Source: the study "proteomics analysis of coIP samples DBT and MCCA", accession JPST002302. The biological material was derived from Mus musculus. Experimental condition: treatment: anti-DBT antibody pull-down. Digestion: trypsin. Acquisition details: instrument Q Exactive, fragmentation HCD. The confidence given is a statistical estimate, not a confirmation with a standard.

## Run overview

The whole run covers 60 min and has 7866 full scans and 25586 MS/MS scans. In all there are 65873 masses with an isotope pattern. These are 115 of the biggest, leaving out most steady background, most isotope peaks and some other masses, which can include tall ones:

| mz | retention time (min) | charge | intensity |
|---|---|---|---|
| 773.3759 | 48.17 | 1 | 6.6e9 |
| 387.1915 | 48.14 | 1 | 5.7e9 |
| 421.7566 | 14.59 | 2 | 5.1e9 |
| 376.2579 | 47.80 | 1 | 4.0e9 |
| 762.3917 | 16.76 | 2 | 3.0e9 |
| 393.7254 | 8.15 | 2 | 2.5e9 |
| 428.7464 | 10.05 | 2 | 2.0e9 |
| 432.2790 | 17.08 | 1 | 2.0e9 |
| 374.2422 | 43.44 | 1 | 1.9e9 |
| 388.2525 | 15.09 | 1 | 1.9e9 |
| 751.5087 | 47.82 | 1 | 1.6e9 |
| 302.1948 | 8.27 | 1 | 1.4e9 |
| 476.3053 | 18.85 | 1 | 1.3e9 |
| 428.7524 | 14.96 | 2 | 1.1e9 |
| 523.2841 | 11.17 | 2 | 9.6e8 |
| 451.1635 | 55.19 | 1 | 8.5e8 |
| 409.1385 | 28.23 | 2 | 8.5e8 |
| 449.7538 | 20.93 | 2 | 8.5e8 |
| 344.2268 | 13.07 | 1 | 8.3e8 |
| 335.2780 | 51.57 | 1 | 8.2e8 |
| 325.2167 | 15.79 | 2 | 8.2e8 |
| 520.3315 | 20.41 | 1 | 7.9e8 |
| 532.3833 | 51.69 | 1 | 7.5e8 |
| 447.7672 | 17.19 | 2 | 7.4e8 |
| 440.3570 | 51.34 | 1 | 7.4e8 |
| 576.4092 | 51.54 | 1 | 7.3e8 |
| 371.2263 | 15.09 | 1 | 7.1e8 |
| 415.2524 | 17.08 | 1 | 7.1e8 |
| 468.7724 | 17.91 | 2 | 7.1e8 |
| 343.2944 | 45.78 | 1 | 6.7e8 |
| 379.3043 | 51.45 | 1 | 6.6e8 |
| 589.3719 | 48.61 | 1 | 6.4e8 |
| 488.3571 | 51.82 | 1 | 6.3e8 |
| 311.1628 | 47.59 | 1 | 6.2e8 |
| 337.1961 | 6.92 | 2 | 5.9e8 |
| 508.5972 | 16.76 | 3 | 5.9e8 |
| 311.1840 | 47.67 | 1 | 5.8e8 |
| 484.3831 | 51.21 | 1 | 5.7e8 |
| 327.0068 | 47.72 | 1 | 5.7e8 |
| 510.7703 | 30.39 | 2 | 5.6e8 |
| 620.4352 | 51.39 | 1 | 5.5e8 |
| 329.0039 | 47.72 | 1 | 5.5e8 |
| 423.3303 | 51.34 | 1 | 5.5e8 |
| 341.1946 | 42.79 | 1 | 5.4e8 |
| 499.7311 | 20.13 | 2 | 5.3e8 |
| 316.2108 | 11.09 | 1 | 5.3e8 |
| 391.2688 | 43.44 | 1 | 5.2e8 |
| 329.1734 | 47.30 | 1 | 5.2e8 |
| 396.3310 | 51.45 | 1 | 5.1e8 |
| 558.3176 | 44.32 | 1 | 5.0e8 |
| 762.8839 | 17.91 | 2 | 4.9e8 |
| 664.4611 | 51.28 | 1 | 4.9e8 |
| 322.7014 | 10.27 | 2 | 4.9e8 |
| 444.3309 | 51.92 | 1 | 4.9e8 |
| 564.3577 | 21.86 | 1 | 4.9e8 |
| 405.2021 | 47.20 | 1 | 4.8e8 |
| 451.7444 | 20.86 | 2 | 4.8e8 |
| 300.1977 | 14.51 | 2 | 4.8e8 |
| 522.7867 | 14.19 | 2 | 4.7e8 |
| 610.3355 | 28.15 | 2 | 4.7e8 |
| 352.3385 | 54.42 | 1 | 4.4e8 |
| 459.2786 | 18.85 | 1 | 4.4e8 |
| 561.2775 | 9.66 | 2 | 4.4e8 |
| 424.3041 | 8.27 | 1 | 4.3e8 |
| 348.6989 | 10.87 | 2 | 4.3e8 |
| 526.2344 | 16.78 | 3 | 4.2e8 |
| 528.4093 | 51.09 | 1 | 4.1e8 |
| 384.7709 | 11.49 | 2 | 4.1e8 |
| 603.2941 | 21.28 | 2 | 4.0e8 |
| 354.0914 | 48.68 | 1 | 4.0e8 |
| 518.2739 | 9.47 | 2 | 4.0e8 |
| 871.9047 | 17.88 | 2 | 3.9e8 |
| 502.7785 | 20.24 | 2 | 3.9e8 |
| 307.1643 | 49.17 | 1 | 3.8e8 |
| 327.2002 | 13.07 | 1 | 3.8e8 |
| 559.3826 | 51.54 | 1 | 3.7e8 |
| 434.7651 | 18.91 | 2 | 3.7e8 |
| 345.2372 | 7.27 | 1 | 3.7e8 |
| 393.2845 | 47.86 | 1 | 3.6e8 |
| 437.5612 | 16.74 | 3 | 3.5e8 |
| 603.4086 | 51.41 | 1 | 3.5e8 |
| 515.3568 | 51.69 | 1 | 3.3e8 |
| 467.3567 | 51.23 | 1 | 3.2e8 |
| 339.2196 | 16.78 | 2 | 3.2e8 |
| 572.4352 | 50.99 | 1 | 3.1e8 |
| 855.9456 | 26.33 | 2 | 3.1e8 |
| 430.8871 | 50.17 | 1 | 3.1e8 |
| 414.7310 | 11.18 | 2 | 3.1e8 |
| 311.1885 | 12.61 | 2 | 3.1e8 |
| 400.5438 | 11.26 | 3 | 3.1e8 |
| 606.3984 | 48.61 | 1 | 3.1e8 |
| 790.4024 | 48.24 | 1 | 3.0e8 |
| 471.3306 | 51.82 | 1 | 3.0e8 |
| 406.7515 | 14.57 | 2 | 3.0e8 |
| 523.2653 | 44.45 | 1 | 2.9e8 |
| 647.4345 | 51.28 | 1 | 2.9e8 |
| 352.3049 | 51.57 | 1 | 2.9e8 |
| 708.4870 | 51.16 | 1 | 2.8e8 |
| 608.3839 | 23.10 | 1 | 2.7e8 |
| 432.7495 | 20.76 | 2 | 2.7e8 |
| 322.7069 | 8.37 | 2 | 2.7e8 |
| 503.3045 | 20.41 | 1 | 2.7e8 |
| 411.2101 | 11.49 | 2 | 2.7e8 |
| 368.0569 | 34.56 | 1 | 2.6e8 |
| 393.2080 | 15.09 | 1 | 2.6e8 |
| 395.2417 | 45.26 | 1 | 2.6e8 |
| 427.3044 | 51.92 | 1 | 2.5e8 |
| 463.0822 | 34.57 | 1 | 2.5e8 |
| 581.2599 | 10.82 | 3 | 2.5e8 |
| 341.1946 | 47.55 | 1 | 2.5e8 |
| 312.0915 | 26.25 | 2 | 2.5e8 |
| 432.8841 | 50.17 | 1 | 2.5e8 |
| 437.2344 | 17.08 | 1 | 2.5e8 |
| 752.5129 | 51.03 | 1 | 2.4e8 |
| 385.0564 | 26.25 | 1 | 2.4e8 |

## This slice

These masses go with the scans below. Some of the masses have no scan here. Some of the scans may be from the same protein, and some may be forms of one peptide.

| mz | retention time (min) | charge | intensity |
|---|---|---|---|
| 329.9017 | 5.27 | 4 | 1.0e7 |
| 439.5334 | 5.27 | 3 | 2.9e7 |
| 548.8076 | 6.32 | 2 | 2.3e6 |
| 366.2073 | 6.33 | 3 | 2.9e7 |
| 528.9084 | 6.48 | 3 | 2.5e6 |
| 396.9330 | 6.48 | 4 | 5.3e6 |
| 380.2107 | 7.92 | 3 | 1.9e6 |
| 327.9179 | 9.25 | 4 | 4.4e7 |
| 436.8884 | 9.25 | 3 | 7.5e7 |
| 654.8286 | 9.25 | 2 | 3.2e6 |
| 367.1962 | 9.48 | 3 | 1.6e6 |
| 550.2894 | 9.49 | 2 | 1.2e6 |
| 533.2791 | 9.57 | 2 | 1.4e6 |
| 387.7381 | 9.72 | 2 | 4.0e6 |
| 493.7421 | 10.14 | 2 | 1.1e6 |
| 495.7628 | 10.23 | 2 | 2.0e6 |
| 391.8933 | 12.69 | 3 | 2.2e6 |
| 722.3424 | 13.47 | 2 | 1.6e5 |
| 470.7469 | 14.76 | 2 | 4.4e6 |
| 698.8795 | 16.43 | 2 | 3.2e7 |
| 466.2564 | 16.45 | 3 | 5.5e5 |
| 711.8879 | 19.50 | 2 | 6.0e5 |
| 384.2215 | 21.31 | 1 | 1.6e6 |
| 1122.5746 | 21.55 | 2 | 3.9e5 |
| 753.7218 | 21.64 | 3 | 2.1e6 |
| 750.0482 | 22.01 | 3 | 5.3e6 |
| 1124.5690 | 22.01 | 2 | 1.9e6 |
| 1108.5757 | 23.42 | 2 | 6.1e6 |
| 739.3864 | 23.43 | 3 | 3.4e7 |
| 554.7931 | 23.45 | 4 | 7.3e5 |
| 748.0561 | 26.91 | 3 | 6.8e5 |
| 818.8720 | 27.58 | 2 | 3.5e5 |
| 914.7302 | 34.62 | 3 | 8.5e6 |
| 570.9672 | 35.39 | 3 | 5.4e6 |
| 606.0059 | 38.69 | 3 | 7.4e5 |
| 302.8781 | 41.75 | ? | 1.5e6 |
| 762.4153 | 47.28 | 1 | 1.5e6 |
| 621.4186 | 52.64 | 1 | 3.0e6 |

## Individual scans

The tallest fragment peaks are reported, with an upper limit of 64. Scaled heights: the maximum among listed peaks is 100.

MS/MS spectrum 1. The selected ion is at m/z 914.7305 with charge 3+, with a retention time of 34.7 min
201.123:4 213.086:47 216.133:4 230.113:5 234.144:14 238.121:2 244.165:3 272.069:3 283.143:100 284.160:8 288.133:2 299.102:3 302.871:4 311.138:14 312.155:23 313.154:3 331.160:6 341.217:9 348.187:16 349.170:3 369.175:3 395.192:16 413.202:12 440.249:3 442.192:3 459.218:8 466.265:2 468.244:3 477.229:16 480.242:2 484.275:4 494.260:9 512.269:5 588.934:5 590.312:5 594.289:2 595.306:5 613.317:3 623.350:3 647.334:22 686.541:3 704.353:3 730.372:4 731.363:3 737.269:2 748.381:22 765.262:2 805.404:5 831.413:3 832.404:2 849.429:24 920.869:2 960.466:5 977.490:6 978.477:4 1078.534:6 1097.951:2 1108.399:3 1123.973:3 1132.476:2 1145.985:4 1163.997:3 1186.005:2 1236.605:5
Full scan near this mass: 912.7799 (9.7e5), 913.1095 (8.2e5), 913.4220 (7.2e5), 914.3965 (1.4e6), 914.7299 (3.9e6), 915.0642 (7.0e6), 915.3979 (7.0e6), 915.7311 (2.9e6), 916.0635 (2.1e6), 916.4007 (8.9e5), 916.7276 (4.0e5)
Peptide call: ELQDWMSDAVHMLDSYC(cam)LPTSDK via the M+1 peak (0.35); or M(ox)PSQMEHAMETMMLTFHRFAGDK (0.20)
The evidence is split between these peptides.
Source protein: Nesprin-1 (Syne1, Q6ZWR6), if the peptide is right
Ion assignments (first sequence): {"y3-H2O": 331.160, "y3": 349.170, "b18++": 1097.951, "y20++": 1186.005}

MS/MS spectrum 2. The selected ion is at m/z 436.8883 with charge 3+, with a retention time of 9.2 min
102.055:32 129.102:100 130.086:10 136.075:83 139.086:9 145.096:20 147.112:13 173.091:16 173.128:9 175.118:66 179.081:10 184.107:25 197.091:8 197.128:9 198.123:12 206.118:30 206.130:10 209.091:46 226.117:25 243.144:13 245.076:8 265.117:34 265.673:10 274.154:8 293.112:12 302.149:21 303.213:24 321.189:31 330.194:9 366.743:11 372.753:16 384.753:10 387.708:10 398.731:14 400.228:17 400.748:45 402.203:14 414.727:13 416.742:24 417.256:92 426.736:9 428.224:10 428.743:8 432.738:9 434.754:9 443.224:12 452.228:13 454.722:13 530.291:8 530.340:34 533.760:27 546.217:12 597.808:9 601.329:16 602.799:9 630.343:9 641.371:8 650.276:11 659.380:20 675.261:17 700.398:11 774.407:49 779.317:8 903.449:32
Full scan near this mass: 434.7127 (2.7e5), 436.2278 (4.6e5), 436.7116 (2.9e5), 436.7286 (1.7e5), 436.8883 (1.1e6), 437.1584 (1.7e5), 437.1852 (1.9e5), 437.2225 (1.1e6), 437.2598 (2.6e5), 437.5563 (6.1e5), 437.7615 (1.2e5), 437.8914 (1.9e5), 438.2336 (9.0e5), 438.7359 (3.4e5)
Peptide call: NKYEDEINKR (0.99)
Source protein: Keratin, type II cytoskeletal 1 (KRT1, P04264, Homo sapiens) (or a close relative), a common contaminant
Ion assignments: {"imm. E": 102.055, "imm. Y": 136.075, "y1": 175.118, "b2-NH3": 226.117, "b2": 243.144, "int. ED": 245.076, "int. YE-CO": 265.117, "y4++": 265.673, "int. YE": 293.112, "y2": 303.213, "y5-H2O++": 321.189, "y5++": 330.194, "y6++": 387.708, "y3-NH3": 400.228, "y3": 417.256, "y7-H2O++": 443.224, "y7++": 452.228, "y4": 530.340, "y8++": 533.760, "y9++": 597.808, "y5-H2O": 641.371, "b5": 650.276, "y5": 659.380, "y6": 774.407, "b6": 779.317, "y7": 903.449}

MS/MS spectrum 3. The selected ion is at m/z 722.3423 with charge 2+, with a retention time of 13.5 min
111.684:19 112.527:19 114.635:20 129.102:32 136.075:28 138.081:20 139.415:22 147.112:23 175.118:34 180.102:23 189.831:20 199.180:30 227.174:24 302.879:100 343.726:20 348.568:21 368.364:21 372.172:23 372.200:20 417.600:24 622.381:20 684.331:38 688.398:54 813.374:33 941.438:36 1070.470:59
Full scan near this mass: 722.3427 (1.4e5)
Peptide call: LLM(ox)EQETSAYSR (0.95)
Source protein: Peroxisomal membrane protein 11B (Pex11b, Q9Z210)
Ion assignments: {"imm. Y": 136.075, "y1": 175.118, "a2": 199.180, "b2": 227.174, "y6": 684.331, "y7": 813.374, "y8": 941.438, "y9": 1070.470}

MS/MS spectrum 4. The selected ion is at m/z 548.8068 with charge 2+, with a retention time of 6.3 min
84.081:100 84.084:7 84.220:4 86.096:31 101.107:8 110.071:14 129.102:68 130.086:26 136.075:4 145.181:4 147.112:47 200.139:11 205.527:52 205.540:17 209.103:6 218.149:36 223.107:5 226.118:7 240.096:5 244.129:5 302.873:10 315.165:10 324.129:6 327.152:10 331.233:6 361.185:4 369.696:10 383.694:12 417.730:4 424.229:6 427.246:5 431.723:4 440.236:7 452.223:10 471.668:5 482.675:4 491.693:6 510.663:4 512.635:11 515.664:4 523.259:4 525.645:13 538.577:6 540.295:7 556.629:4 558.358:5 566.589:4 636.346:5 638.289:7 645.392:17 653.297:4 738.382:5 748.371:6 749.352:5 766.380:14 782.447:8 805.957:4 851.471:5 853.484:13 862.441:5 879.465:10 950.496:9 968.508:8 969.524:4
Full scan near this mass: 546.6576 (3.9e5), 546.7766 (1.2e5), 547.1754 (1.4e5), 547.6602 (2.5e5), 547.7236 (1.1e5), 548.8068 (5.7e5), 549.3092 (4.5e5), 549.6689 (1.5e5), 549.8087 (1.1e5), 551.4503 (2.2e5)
Peptide call: KDAHSNLLAK (0.99)
Source protein: Protein NipSnap homolog 2 (Nipsnap2, O55126)
Ion assignments: {"imm. K-NH3": 84.081, "imm. L/I": 86.096, "a1": 101.107, "imm. H": 110.071, "y1-H2O": 129.102, "y1-NH3": 130.086, "y1": 147.112, "y2-H2O": 200.139, "int. AH": 209.103, "y2": 218.149, "b2-H2O": 226.118, "b2": 244.129, "b3": 315.165, "int. DAH": 324.129, "b6++": 327.152, "y3": 331.233, "b7++": 383.694, "a4": 424.229, "y8++": 427.246, "b8-NH3++": 431.723, "b8++": 440.236, "b4": 452.223, "p-NH3++": 540.295, "y5": 558.358, "y6": 645.392, "b6": 653.297, "a7": 738.382, "b7-H2O": 748.371, "b7-NH3": 749.352, "b7": 766.380, "y7": 782.447, "a8": 851.471, "y8": 853.484, "b8-NH3": 862.441, "b8": 879.465, "b9": 950.496, "y9": 968.508}

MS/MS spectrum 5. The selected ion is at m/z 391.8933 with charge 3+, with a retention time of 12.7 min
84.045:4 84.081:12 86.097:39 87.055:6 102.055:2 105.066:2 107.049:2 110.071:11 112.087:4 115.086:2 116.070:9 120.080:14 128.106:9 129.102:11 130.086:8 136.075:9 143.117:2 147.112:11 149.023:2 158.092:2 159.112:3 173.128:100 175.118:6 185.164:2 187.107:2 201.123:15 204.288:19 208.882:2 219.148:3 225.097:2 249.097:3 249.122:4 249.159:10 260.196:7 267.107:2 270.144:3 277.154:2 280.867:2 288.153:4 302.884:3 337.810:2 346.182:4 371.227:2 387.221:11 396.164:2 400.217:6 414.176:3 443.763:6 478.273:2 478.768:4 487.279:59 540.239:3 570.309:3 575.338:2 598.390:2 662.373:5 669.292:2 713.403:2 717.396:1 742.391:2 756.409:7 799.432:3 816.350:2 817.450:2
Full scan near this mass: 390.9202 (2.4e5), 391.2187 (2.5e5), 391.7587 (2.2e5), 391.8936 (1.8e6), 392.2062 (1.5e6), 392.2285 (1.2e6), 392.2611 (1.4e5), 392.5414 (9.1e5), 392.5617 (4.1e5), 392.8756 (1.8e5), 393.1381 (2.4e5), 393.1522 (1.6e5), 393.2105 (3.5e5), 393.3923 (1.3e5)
Peptide call: SISISVAR(me)GGGR (0.40)
Source protein: Keratin, type II cytoskeletal 1 (KRT1, P04264, Homo sapiens) (or a close relative), a common contaminant, if the peptide is right
Ion assignments: {"imm. L/I": 86.097, "imm. R-NH3": 112.087, "y1-NH3": 158.092, "int. SV-CO": 159.112, "a2": 173.128, "y1": 175.118, "int. SV": 187.107, "b2": 201.123, "b3-H2O": 270.144, "b3": 288.153, "y4": 346.182, "int. ISVA": 371.227, "y8++": 387.221, "y9++": 443.763, "y10-H2O++": 478.273, "y10-NH3++": 478.768, "y10++": 487.279, "y6-NH3": 570.309, "y8-NH3": 756.409}

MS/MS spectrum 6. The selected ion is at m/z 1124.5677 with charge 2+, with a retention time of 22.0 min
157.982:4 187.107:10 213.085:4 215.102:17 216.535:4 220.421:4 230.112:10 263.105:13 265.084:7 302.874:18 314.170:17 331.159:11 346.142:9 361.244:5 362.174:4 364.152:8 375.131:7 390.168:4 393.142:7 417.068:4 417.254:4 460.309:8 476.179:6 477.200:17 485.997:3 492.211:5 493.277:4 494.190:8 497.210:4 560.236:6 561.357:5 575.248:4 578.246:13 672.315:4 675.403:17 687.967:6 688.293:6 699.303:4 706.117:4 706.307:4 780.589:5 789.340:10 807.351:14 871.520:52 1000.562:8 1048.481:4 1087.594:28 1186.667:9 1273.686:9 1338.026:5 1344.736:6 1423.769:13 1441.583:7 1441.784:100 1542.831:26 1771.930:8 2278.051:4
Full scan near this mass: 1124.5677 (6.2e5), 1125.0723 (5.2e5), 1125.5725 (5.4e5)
Peptide call: DVVM(diox)TQTPASVSEPVGGTVTIK (0.90)
Ion assignments: {"a2": 187.107, "b2": 215.102, "int. TQ": 230.112, "int. VM(diox)": 263.105, "int. M(diox)T": 265.084, "b3": 314.170, "int. TQT": 331.159, "int. VM(diox)T-H2O": 346.142, "y3": 361.244, "int. VVM(diox)": 362.174, "int. VM(diox)T": 364.152, "int. M(diox)TQ-H2O": 375.131, "int. M(diox)TQ": 393.142, "y4": 460.309, "b4": 477.200, "int. VM(diox)TQ": 492.211, "int. M(diox)TQT": 494.190, "b5-H2O": 560.236, "y5": 561.357, "b5": 578.246, "y7": 675.403, "b6-H2O": 688.293, "b6": 706.307, "b7-H2O": 789.340, "b7": 807.351, "y9": 871.520, "y10": 1000.562, "y11": 1087.594, "y12": 1186.667, "y13": 1273.686, "y14": 1344.736, "y15-H2O": 1423.769, "y15": 1441.784, "y16": 1542.831, "y18": 1771.930}

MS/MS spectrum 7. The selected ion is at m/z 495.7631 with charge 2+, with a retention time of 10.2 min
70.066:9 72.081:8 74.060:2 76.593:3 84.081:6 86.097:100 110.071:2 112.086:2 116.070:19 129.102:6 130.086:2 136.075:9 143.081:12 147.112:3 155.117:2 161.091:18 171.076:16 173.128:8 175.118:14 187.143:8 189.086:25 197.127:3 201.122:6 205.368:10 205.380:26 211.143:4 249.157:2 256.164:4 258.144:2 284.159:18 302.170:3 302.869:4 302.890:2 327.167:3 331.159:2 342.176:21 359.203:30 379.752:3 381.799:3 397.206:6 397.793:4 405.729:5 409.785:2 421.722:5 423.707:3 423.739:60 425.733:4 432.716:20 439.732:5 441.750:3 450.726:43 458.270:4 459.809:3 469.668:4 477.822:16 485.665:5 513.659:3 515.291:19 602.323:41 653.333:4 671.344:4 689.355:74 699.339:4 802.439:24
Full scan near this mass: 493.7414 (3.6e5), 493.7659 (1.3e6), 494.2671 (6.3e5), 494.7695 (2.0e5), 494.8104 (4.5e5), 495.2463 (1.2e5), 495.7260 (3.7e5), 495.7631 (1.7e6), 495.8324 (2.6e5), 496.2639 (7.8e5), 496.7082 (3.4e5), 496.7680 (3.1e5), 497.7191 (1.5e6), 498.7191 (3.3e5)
Peptide call: TSLSSVSPGR (0.98)
Source protein: E3 ubiquitin-protein ligase Topors (Topors, Q80Z37)
Ion assignments: {"imm. P": 70.066, "imm. V": 72.081, "a1": 74.060, "imm. L/I": 86.097, "imm. R-NH3": 112.086, "a2": 161.091, "b2-H2O": 171.076, "int. SL-CO": 173.128, "y1": 175.118, "b2": 189.086, "int. SL": 201.122, "b3-H2O": 284.159, "b3": 302.170, "y5": 515.291, "y6": 602.323, "y7-H2O": 671.344, "y7": 689.355, "y8": 802.439}

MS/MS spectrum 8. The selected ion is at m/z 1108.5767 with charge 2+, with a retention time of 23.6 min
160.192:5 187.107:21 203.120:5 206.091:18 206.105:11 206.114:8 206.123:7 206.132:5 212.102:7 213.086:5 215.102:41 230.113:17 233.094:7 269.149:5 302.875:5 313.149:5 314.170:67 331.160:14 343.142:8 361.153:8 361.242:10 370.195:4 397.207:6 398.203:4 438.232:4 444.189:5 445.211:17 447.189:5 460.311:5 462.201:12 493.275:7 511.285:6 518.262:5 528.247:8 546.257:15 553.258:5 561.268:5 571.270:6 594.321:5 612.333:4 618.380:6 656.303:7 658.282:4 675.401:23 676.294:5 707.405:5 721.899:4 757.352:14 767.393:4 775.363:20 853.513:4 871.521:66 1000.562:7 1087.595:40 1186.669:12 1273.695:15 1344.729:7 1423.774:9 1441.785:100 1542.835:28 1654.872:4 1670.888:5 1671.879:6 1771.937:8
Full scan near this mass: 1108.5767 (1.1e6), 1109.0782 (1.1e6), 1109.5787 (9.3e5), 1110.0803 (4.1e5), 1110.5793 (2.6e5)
Compared with scan 6, this peptide measures about 31.98 Da lighter. The peaks in common include scan 6's y10, y11, y12, y13, y14, y15, y16 and y18. Shifted by that mass: scan 6's b4 to 445.211, b5 to 546.257, b7 to 775.363.
Peptide call: DVVMTQTPASVSEPVGGTVTIK (0.99)
Ion assignments: {"a2": 187.107, "int. TQ-H2O": 212.102, "b2": 215.102, "int. TQ": 230.113, "int. MT": 233.094, "int. TQT-H2O": 313.149, "b3": 314.170, "int. TQT": 331.160, "int. MTQ-H2O": 343.142, "int. MTQ": 361.153, "y3": 361.242, "int. QTPA": 398.203, "b4": 445.211, "y4": 460.311, "int. MTQT": 462.201, "int. PVGGTV": 511.285, "a5": 518.262, "b5-H2O": 528.247, "b5": 546.257, "int. PASVSE": 571.270, "y6": 618.380, "b6-H2O": 656.303, "y7": 675.401, "b7-H2O": 757.352, "b7": 775.363, "y9-H2O": 853.513, "y9": 871.521, "y10": 1000.562, "y11": 1087.595, "y12": 1186.669, "y13": 1273.695, "y14": 1344.729, "y15-H2O": 1423.774, "y15": 1441.785, "y16": 1542.835, "y17": 1670.888, "y17 iso1": 1671.879, "y18": 1771.937}

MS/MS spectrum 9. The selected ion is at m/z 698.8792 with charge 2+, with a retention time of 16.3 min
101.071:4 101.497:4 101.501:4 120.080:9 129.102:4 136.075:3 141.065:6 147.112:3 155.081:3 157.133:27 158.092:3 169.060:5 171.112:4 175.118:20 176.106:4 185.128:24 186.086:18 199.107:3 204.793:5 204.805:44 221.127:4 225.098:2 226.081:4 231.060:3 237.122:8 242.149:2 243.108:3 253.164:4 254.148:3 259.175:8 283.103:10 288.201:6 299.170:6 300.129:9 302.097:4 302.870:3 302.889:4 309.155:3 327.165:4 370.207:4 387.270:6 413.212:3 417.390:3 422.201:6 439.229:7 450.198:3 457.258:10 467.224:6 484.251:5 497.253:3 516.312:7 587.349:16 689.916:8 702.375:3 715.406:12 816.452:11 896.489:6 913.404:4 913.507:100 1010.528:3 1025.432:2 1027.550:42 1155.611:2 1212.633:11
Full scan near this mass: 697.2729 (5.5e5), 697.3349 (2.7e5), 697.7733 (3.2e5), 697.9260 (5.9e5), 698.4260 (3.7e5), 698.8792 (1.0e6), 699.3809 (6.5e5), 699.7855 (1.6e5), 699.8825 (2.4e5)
Peptide call: ALGQNPTQAEVLR (0.99)
Source protein: Myosin light chain 3 (Myl3, P09542)
Ion assignments: {"imm. Q": 101.071, "a2": 157.133, "y1-NH3": 158.092, "int. LG": 171.112, "y1": 175.118, "b2": 185.128, "int. GQ": 186.086, "int. PT": 199.107, "b3": 242.149, "int. QN": 243.108, "y2": 288.201, "int. LGQ": 299.170, "int. GQN": 300.129, "int. PTQ-H2O": 309.155, "int. PTQ": 327.165, "b4": 370.207, "y3": 387.270, "int. LGQN": 413.212, "y8++": 457.258, "b5-NH3": 467.224, "b5": 484.251, "y4": 516.312, "y5": 587.349, "y6": 715.406, "y7": 816.452, "y8": 913.507, "y9-NH3": 1010.528, "y9": 1027.550, "y10": 1155.611, "y11": 1212.633}

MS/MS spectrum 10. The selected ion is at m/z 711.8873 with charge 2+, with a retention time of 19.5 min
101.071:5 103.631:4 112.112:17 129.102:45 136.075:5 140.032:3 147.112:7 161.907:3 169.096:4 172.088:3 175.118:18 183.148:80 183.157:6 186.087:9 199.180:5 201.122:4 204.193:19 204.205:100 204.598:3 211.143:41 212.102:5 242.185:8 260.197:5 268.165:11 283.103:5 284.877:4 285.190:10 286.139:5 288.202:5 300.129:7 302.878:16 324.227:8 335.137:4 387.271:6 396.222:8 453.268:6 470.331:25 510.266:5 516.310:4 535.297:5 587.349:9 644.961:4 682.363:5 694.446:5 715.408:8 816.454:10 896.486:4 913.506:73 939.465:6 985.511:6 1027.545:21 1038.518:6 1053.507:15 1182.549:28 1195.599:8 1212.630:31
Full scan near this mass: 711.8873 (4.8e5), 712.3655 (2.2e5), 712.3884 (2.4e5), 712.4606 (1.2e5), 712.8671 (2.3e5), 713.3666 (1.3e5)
Compared with scan 9, this peptide measures about 26.02 Da heavier. The peaks in common include scan 9's y3, y4, y5, y6, y7, y8, y9 and y11. Shifted by that mass: that scan's b2 to 211.143, b3 to 268.165, b4 to 396.222, b5 to 510.266.
Peptide call: (+26)-ALGQNPTQAEVLR (0.75)
Source protein: Myosin light chain 3 (Myl3, P09542), if the peptide is right
Ion assignments: {"imm. Q": 101.071, "y1": 175.118, "a2": 183.148, "int. GQ": 186.087, "b2": 211.143, "int. NP": 212.102, "b3": 268.165, "y2": 288.202, "int. GQN": 300.129, "y3": 387.271, "b4": 396.222, "b5": 510.266, "y4": 516.310, "y5": 587.349, "y6": 715.408, "y7": 816.454, "y8-NH3": 896.486, "y8": 913.506, "y9": 1027.545, "y11-NH3": 1195.599, "y11": 1212.630}

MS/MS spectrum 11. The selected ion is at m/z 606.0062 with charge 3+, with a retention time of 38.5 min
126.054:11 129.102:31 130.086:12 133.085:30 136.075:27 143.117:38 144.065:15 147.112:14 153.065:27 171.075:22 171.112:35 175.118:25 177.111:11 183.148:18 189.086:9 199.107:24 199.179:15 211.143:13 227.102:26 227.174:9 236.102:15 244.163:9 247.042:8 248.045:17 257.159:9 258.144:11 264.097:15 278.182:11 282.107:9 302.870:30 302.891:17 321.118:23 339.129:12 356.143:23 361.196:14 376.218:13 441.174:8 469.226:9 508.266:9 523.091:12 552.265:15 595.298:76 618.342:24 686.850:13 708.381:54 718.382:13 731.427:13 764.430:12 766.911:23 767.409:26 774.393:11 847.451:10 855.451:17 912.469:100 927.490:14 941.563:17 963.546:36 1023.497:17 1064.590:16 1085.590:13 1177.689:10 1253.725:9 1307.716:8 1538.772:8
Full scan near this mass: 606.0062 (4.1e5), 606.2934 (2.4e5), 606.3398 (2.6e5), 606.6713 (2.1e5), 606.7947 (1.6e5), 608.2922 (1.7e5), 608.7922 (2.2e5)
Peptide call: GLLPEELTPLILETQK + a sodium ion in place of a proton (+21.982 Da) (site open) (0.90)
Source protein: Electron transfer flavoprotein subunit alpha, mitochondrial (Etfa, Q99LC5)
Ion assignments: {"y1-H2O": 129.102, "y1-NH3": 130.086, "a2": 143.117, "y1": 147.112, "b2": 171.112, "y2-H2O": 257.159, "y2-NH3": 258.144, "y3": 376.218, "y5": 618.342, "y12++": 718.382, "y6": 731.427, "y13++": 766.911, "y13++ iso1": 767.409, "b7": 774.393, "y8": 941.563, "b10": 1085.590}

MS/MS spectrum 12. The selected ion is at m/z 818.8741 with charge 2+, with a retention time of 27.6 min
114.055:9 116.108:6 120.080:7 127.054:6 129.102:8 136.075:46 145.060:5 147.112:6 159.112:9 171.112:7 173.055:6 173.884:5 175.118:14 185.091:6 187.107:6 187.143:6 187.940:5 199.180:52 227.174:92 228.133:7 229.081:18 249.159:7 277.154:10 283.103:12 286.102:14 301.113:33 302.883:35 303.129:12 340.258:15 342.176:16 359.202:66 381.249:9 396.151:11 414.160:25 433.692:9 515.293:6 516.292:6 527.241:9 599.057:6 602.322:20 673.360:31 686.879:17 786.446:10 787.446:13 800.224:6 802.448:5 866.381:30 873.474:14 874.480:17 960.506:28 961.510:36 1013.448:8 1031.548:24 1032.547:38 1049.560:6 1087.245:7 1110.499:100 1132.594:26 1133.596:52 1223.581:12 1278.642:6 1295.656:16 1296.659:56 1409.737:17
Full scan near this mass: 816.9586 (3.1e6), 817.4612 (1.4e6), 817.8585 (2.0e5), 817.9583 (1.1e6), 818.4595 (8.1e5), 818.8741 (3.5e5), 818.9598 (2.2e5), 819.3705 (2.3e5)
Peptide call: (ac)-ADGQLPFPC(cam)SYPSR (0.99)
Source protein: Heat shock protein beta-8 (Hspb8, Q9JK92)
Ion assignments: {"b1": 114.055, "imm. F": 120.080, "imm. Y": 136.075, "y1": 175.118, "b2": 229.081, "b3": 286.102, "int. DGQ": 301.113, "y3-NH3": 342.176, "y3": 359.202, "b4-H2O": 396.151, "b4": 414.160, "y7++": 433.692, "b5": 527.241, "y7": 866.381, "y8": 1013.448, "y9": 1110.499, "y10": 1223.581}

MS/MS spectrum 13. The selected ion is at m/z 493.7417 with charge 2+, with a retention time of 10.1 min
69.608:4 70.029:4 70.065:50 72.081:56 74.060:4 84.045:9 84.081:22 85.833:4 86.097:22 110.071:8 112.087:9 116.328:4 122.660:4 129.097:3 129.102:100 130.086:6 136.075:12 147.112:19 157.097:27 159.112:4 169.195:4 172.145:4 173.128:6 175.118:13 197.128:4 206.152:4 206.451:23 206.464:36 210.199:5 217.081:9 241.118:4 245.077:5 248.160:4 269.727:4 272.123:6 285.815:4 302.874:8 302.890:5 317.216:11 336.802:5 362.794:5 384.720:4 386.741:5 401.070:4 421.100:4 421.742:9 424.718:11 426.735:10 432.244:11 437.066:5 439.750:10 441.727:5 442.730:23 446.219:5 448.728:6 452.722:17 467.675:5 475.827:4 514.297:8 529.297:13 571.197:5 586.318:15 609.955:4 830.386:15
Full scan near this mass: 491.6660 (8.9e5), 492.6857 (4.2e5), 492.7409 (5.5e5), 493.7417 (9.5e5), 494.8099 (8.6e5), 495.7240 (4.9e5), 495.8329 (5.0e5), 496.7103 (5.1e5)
Peptide call: GVDEGPN(deam)GLK (0.99)
Source protein: Glycerol-3-phosphate dehydrogenase [NAD(+)], cytoplasmic (Gpd1, P13707)
Ion assignments: {"imm. P": 70.065, "imm. V": 72.081, "imm. E-H2O": 84.045, "imm. K-NH3": 84.081, "imm. L/I": 86.097, "a2": 129.102, "y1-NH3": 130.086, "y1": 147.112, "b2": 157.097, "int. DE-CO": 217.081, "int. DE": 245.077, "b3": 272.123, "y3": 317.216, "y4": 432.244, "y5": 529.297, "y6": 586.318, "y8": 830.386}

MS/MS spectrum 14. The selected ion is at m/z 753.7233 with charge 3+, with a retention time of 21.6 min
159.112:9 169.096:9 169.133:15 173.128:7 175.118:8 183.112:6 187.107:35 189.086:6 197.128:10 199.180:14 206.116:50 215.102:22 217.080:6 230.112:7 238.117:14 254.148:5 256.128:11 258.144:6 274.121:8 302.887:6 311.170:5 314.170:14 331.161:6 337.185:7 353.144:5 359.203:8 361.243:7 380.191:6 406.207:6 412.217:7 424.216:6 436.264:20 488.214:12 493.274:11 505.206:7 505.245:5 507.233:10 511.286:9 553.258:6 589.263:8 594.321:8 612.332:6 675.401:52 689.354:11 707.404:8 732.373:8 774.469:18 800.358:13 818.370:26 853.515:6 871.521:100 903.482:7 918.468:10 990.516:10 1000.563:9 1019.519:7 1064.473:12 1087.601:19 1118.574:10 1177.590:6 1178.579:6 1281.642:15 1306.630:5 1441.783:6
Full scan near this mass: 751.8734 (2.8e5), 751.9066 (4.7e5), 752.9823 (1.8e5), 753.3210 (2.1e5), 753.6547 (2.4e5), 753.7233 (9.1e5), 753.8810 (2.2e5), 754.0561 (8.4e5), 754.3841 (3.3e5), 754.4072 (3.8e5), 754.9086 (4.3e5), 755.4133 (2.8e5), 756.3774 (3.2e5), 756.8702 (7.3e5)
Peptide call: unidentified

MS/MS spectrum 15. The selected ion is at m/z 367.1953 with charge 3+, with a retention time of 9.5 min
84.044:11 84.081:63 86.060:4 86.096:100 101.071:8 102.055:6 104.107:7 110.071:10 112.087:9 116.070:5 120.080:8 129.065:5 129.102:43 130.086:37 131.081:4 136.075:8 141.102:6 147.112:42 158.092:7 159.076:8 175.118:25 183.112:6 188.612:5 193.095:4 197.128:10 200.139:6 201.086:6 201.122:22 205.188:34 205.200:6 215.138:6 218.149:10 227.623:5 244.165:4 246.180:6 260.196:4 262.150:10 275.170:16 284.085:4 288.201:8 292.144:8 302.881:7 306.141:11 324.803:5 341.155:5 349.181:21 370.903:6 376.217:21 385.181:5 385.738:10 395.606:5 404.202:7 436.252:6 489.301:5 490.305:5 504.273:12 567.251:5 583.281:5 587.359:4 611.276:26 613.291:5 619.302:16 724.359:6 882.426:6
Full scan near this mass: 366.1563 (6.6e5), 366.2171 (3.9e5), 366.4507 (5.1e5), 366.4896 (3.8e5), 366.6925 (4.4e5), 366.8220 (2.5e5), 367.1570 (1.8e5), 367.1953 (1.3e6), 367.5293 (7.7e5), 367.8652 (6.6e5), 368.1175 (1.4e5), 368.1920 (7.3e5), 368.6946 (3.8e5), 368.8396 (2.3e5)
Peptide call: (+26)-SDRPELTGAK (0.85)
Source protein: Electron transfer flavoprotein subunit alpha, mitochondrial (Etfa, Q99LC5)
Ion assignments: {"imm. E-H2O": 84.044, "imm. K-NH3": 84.081, "a1": 86.060, "imm. L/I": 86.096, "int. GA-CO": 101.071, "imm. E": 102.055, "imm. R-NH3": 112.087, "int. GA": 129.065, "y1-H2O": 129.102, "y1-NH3": 130.086, "int. TG-CO": 131.081, "y1": 147.112, "int. TG": 159.076, "y4++": 188.612, "b3++": 193.095, "int. LT-H2O": 197.128, "y2-H2O": 200.139, "a2": 201.086, "y2-NH3": 201.122, "int. LT": 215.138, "y2": 218.149, "y3": 275.170, "b5++": 306.141, "y4": 376.217, "b3": 385.181, "b7-H2O++": 404.202, "y8++": 436.252, "y5": 489.301, "a5": 583.281, "b5": 611.276, "b6": 724.359, "b8": 882.426}

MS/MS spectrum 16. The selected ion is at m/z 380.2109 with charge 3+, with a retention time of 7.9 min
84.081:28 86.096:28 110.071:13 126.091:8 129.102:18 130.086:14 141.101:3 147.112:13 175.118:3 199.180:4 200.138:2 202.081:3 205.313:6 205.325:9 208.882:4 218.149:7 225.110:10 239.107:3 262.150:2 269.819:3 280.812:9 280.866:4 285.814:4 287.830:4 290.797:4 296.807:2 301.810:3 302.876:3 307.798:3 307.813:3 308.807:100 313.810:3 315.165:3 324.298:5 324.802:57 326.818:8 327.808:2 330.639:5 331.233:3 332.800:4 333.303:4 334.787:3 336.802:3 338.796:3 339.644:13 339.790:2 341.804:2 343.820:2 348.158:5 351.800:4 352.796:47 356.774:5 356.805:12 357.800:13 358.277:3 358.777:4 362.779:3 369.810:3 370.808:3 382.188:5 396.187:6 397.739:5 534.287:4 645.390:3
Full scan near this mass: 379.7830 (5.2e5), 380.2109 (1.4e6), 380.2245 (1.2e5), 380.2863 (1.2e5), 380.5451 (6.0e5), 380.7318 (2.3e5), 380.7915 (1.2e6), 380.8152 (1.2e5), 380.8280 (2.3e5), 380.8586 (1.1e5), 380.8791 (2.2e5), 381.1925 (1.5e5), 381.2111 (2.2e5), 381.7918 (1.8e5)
Peptide call: K(ac)DAHSNLLAK (0.40); or (ac)-KDAHSNLLAK (0.05)
These differ only in where the modification sits.
Source protein: Protein NipSnap homolog 2 (Nipsnap2, O55126), if the peptide is right
Ion assignments (first sequence): {"imm. K-NH3": 84.081, "imm. L/I": 86.096, "imm. H": 110.071, "imm. K(ac)-NH3": 126.091, "y1-H2O": 129.102, "y1-NH3": 130.086, "y1": 147.112, "y2-H2O": 200.138, "y2": 218.149, "b4-NH3++": 239.107, "y3": 331.233, "b6-NH3++": 339.644, "b6++": 348.158, "b7-NH3++": 396.187, "y6": 645.390}

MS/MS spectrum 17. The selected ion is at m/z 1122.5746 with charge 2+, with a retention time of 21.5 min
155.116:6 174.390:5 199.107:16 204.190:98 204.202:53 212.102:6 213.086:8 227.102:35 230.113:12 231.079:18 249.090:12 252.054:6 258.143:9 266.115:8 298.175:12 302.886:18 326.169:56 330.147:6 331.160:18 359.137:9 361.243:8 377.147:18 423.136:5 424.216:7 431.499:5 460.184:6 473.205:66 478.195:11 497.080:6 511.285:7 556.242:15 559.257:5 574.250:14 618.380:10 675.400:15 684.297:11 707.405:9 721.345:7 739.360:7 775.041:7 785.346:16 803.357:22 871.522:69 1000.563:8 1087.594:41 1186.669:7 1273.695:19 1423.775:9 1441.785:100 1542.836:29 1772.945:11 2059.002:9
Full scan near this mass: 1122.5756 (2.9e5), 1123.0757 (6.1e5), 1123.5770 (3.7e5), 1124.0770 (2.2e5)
Compared with scan 8, the neutral mass is about 28.00 Da heavier. Shared peaks include scan 8's y7, y9, y10, y11, y12, y13, y15 and y16. Moved by the same mass: scan 8's b4 to 473.205, b5 to 574.250, b7 to 803.357.
Peptide call: (fo)-DVVMTQTPASVSEPVGGTVTIK (0.80)
Ion assignments: {"int. TP": 199.107, "int. TQ-H2O": 212.102, "int. EP": 227.102, "int. TQ": 230.113, "int. ASV": 258.143, "int. EPV": 326.169, "int. TQT": 331.160, "y3": 361.243, "b4": 473.205, "int. PVGGTV": 511.285, "b5-H2O": 556.242, "b5": 574.250, "y6": 618.380, "y7": 675.400, "b6-H2O": 684.297, "b7-H2O": 785.346, "b7": 803.357, "y9": 871.522, "y10": 1000.563, "y11": 1087.594, "y12": 1186.669, "y13": 1273.695, "y15-H2O": 1423.775, "y15": 1441.785, "y16": 1542.836}

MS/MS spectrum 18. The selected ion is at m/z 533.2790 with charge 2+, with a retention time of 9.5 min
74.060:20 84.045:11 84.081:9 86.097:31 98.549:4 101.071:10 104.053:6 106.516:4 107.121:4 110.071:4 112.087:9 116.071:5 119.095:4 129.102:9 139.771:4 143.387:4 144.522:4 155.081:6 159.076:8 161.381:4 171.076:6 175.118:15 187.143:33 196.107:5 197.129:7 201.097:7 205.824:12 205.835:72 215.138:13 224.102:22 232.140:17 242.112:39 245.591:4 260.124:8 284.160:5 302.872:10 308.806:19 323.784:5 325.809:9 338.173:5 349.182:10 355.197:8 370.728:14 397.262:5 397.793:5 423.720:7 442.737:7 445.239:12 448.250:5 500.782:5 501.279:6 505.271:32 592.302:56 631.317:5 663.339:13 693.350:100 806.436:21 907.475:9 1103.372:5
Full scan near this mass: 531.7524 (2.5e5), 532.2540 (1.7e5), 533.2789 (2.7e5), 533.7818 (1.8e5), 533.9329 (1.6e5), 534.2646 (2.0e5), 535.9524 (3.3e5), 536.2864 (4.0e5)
Peptide call: ASTLTSGVSSR (0.75)
Ion assignments: {"imm. T": 74.060, "imm. L/I": 86.097, "imm. R-NH3": 112.087, "b2": 159.076, "y1": 175.118, "int. TL-CO": 187.143, "int. TL-H2O": 197.129, "int. TL": 215.138, "b3-H2O": 242.112, "b3": 260.124, "y7-H2O++": 338.173, "y3": 349.182, "b4-H2O": 355.197, "y9-H2O++": 445.239, "y4": 448.250, "y5": 505.271, "y6": 592.302, "y7": 693.350, "y8": 806.436, "y9": 907.475}

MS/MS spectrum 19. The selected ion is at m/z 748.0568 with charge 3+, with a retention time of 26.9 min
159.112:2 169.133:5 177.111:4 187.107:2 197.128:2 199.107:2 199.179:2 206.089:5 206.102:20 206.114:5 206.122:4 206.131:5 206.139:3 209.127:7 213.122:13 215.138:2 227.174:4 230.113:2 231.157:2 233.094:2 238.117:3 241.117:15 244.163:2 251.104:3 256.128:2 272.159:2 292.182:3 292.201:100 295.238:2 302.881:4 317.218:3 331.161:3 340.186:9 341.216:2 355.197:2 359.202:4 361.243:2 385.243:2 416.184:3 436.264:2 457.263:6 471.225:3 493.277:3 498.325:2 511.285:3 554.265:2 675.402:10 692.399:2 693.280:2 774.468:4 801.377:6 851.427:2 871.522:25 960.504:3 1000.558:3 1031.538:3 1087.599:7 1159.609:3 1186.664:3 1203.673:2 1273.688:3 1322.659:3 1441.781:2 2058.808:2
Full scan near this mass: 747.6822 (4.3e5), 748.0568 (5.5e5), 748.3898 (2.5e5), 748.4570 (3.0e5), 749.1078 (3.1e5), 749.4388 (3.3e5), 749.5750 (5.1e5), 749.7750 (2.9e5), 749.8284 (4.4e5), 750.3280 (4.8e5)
Relative to scan 8, the neutral mass is about 26.01 Da heavier. The peaks in common include that scan's y3, y7, y9, y10, y11, y12, y13 and y15. Shifted by that mass: scan 8's b2 to 241.117, b3 to 340.186, b4 to 471.225, b7 to 801.377.
Peptide call: (+26)-DVVMTQTPASVSEPVGGTVTIK (0.90)
Ion assignments: {"a2": 213.122, "int. PAS-H2O": 238.117, "b2": 241.117, "int. PAS": 256.128, "int. TQT": 331.161, "b3": 340.186, "int. PASV": 355.197, "y3": 361.243, "y9++": 436.264, "b4": 471.225, "int. PVGGTV": 511.285, "b5-H2O": 554.265, "y7": 675.402, "y8": 774.468, "b7": 801.377, "y9": 871.522, "y10": 1000.558, "y11": 1087.599, "y12": 1186.664, "y13": 1273.688, "y15": 1441.781}

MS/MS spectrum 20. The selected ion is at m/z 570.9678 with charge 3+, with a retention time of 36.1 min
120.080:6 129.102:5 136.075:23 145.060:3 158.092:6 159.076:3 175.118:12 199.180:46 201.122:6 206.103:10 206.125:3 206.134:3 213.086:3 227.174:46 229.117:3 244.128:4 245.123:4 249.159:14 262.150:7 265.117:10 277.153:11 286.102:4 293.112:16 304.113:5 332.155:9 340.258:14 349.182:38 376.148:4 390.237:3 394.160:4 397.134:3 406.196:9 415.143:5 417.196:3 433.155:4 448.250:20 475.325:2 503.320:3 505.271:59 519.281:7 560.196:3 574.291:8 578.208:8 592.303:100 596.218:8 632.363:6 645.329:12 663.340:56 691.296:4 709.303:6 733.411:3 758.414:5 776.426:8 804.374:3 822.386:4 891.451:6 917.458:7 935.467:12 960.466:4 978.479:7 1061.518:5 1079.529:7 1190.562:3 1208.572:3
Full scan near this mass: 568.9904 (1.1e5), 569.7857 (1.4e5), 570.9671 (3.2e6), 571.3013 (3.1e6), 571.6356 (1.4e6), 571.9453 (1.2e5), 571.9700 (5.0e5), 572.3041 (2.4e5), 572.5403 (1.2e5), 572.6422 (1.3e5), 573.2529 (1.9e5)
Peptide call: LLIYSTSNLNSGVSSR (0.75)
Ion assignments: {"imm. Y": 136.075, "int. SG": 145.060, "y1-NH3": 158.092, "y1": 175.118, "a2": 199.180, "b2": 227.174, "int. SGV": 244.128, "y2-NH3": 245.123, "int. IY-CO": 249.159, "y2": 262.150, "int. IY": 277.153, "y3-NH3": 332.155, "b3": 340.258, "y3": 349.182, "int. LIY": 390.237, "y4": 448.250, "a4": 475.325, "b4": 503.320, "y5": 505.271, "y6-H2O": 574.291, "y6": 592.303, "y12-H2O": 1190.562, "y12": 1208.572}

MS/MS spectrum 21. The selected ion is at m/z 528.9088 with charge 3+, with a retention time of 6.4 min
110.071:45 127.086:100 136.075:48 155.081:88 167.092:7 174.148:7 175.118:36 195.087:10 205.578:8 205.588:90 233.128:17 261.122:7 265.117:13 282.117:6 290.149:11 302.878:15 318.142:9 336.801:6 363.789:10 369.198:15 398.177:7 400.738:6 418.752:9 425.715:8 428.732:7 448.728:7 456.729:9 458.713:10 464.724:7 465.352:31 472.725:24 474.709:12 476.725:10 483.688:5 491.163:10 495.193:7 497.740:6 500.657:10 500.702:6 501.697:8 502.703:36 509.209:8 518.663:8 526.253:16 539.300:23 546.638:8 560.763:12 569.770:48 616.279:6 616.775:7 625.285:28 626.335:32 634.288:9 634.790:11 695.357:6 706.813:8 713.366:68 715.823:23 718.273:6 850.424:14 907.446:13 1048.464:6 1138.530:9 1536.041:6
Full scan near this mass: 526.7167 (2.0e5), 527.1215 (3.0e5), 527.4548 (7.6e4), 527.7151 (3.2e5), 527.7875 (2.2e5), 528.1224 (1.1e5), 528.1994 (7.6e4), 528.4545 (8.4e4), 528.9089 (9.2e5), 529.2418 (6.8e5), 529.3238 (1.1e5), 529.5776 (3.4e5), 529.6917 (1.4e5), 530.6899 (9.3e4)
Peptide call: GPYESGSGHSSGLGHR (0.99)
Source protein: Hornerin (HRNR, Q86YZ3, Homo sapiens), a common contaminant
Ion assignments: {"imm. H": 110.071, "a2": 127.086, "imm. Y": 136.075, "b2": 155.081, "int. GH-CO": 167.092, "y1": 175.118, "int. GH": 195.087, "int. PY-CO": 233.128, "int. PY": 261.122, "int. SGH": 282.117, "a3": 290.149, "b3": 318.142, "y3": 369.198, "y8++": 425.715, "y10++": 497.740, "y11++": 526.253, "y5": 539.300, "y12-H2O++": 560.763, "y12++": 569.770, "y13-H2O++": 625.285, "y6": 626.335, "y13++": 634.288, "y13++ iso1": 634.790, "y7-H2O": 695.357, "y14-H2O++": 706.813, "y7": 713.366, "y14++": 715.823, "y8": 850.424, "y9": 907.446, "y12": 1138.530}

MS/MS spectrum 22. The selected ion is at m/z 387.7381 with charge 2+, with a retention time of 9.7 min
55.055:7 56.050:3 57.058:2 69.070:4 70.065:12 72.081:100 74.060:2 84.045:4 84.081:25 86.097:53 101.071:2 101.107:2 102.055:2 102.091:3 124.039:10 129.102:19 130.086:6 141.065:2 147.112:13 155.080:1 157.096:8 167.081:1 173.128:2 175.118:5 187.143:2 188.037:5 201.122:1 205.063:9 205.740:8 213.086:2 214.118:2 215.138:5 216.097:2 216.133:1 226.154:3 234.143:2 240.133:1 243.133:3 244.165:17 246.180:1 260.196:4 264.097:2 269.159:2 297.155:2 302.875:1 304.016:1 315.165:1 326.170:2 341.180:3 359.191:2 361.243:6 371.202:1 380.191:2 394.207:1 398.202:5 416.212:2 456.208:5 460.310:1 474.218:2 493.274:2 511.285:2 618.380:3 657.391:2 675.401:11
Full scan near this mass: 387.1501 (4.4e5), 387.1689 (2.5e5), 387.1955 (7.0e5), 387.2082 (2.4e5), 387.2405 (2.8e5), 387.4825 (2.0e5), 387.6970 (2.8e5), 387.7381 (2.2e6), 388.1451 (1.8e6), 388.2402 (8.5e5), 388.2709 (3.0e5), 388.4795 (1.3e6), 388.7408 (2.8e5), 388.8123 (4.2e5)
Compared with scan 8, the neutral mass is about 1441.68 Da lighter. Shared peaks include that scan's y3, y4, y6 and y7.
Peptide call: VGGTVTIK (0.99)
Ion assignments: {"imm. V": 72.081, "imm. T": 74.060, "imm. K-NH3": 84.081, "imm. L/I": 86.097, "imm. K": 101.107, "a2": 129.102, "y1-NH3": 130.086, "y1": 147.112, "b2": 157.096, "int. TV-CO": 173.128, "int. TI-CO": 187.143, "int. TV": 201.122, "b3": 214.118, "int. TI": 215.138, "int. GGT": 216.097, "y2": 260.196, "b4-H2O": 297.155, "b4": 315.165, "int. GTVT": 359.191, "y3": 361.243, "y4": 460.310, "y6": 618.380, "y7-H2O": 657.391, "y7": 675.401}

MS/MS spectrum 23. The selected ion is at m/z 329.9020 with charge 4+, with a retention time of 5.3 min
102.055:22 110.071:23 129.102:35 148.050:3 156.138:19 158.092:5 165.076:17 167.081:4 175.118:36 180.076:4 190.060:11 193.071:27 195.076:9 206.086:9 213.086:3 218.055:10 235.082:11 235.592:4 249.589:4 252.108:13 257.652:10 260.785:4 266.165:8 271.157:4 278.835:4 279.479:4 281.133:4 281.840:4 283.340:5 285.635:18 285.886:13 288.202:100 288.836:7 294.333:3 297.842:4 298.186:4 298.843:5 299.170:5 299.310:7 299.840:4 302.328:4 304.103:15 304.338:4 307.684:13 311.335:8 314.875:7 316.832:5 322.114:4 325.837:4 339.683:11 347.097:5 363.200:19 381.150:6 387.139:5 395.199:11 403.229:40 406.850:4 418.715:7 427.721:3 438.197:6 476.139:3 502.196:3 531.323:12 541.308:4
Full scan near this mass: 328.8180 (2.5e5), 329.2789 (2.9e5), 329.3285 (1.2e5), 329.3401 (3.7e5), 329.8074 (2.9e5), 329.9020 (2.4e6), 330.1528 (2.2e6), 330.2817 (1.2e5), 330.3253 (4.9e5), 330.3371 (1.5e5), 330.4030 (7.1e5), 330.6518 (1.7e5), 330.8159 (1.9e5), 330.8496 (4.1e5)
Peptide call: NHEEEM(ox)KDLR (0.99)
Source protein: Keratin, type I cytoskeletal 10 (KRT10, P13645, Homo sapiens) (or a close relative), a common contaminant
Ion assignments: {"imm. E": 102.055, "imm. H": 110.071, "y1-NH3": 158.092, "y1": 175.118, "b2-NH3": 235.082, "b2": 252.108, "y4-NH3++": 257.652, "y4++": 266.165, "y2": 288.202, "y5-CH4SO++": 307.684, "y5++": 339.683, "b3": 381.150, "y6-H2O++": 395.199, "y3": 403.229, "y4": 531.323}

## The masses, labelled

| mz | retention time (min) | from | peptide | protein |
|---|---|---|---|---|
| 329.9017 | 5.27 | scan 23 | NHEEEM(ox)KDLR | KRT10 of Homo sapiens (or a close relative), a contaminant |
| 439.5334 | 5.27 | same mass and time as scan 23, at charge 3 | NHEEEM(ox)KDLR | KRT10 of Homo sapiens (or a close relative), a contaminant |
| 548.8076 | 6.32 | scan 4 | KDAHSNLLAK | Nipsnap2 |
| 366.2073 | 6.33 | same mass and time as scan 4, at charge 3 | KDAHSNLLAK | Nipsnap2 |
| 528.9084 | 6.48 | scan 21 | GPYESGSGHSSGLGHR | HRNR of Homo sapiens, a contaminant |
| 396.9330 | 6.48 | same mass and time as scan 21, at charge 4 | GPYESGSGHSSGLGHR | HRNR of Homo sapiens, a contaminant |
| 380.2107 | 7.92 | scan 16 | K(ac)DAHSNLLAK (only a guess) | Nipsnap2, if the peptide is right |
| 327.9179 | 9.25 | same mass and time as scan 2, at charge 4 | NKYEDEINKR | KRT1 of Homo sapiens (or a close relative), a contaminant |
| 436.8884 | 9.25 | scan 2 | NKYEDEINKR | KRT1 of Homo sapiens (or a close relative), a contaminant |
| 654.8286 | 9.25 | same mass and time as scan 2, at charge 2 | NKYEDEINKR | KRT1 of Homo sapiens (or a close relative), a contaminant |
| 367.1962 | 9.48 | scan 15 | (+26)-SDRPELTGAK | Etfa |
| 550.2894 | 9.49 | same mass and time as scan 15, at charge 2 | (+26)-SDRPELTGAK | Etfa |
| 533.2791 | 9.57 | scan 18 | ASTLTSGVSSR (uncertain) | - |
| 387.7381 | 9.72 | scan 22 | VGGTVTIK | - |
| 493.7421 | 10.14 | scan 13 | GVDEGPN(deam)GLK | Gpd1 |
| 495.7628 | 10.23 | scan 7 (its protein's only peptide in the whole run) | TSLSSVSPGR | Topors (rests on one peptide) |
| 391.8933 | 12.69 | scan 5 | SISISVAR(me)GGGR (only a guess) | KRT1 of Homo sapiens (or a close relative), a contaminant, if the peptide is right |
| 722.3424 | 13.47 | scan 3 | LLM(ox)EQETSAYSR | Pex11b |
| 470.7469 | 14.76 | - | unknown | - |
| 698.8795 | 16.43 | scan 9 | ALGQNPTQAEVLR | Myl3 |
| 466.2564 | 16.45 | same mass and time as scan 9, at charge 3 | ALGQNPTQAEVLR | Myl3 |
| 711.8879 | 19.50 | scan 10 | (+26)-ALGQNPTQAEVLR (uncertain) | Myl3, if the peptide is right |
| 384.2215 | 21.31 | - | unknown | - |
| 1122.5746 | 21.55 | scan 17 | (fo)-DVVMTQTPASVSEPVGGTVTIK (uncertain) | - |
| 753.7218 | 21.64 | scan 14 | unknown | - |
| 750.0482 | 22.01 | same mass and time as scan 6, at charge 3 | DVVM(diox)TQTPASVSEPVGGTVTIK | - |
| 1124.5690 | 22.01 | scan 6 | DVVM(diox)TQTPASVSEPVGGTVTIK | - |
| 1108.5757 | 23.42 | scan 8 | DVVMTQTPASVSEPVGGTVTIK | - |
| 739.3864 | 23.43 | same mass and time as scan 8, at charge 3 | DVVMTQTPASVSEPVGGTVTIK | - |
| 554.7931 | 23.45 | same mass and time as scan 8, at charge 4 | DVVMTQTPASVSEPVGGTVTIK | - |
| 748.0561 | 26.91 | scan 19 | (+26)-DVVMTQTPASVSEPVGGTVTIK | - |
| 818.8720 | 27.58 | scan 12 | (ac)-ADGQLPFPC(cam)SYPSR | Hspb8 |
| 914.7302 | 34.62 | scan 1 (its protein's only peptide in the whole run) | ELQDWMSDAVHMLDSYC(cam)LPTSDK via the M+1 peak (only a guess) | Syne1, if the peptide is right (rests on one peptide) |
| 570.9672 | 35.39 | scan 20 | LLIYSTSNLNSGVSSR (uncertain) | - |
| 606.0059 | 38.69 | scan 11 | GLLPEELTPLILETQK with a sodium ion in place of a proton (+21.982 Da) (unlocalised) | Etfa |
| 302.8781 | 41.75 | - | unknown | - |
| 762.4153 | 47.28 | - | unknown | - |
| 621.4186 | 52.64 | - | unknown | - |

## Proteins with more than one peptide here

- Scans 11 and 15: 2 peptides of Electron transfer flavoprotein subunit alpha, mitochondrial (Etfa, Q99LC5). These scans cover residues 86-101 and 207-216 of its 333 residues.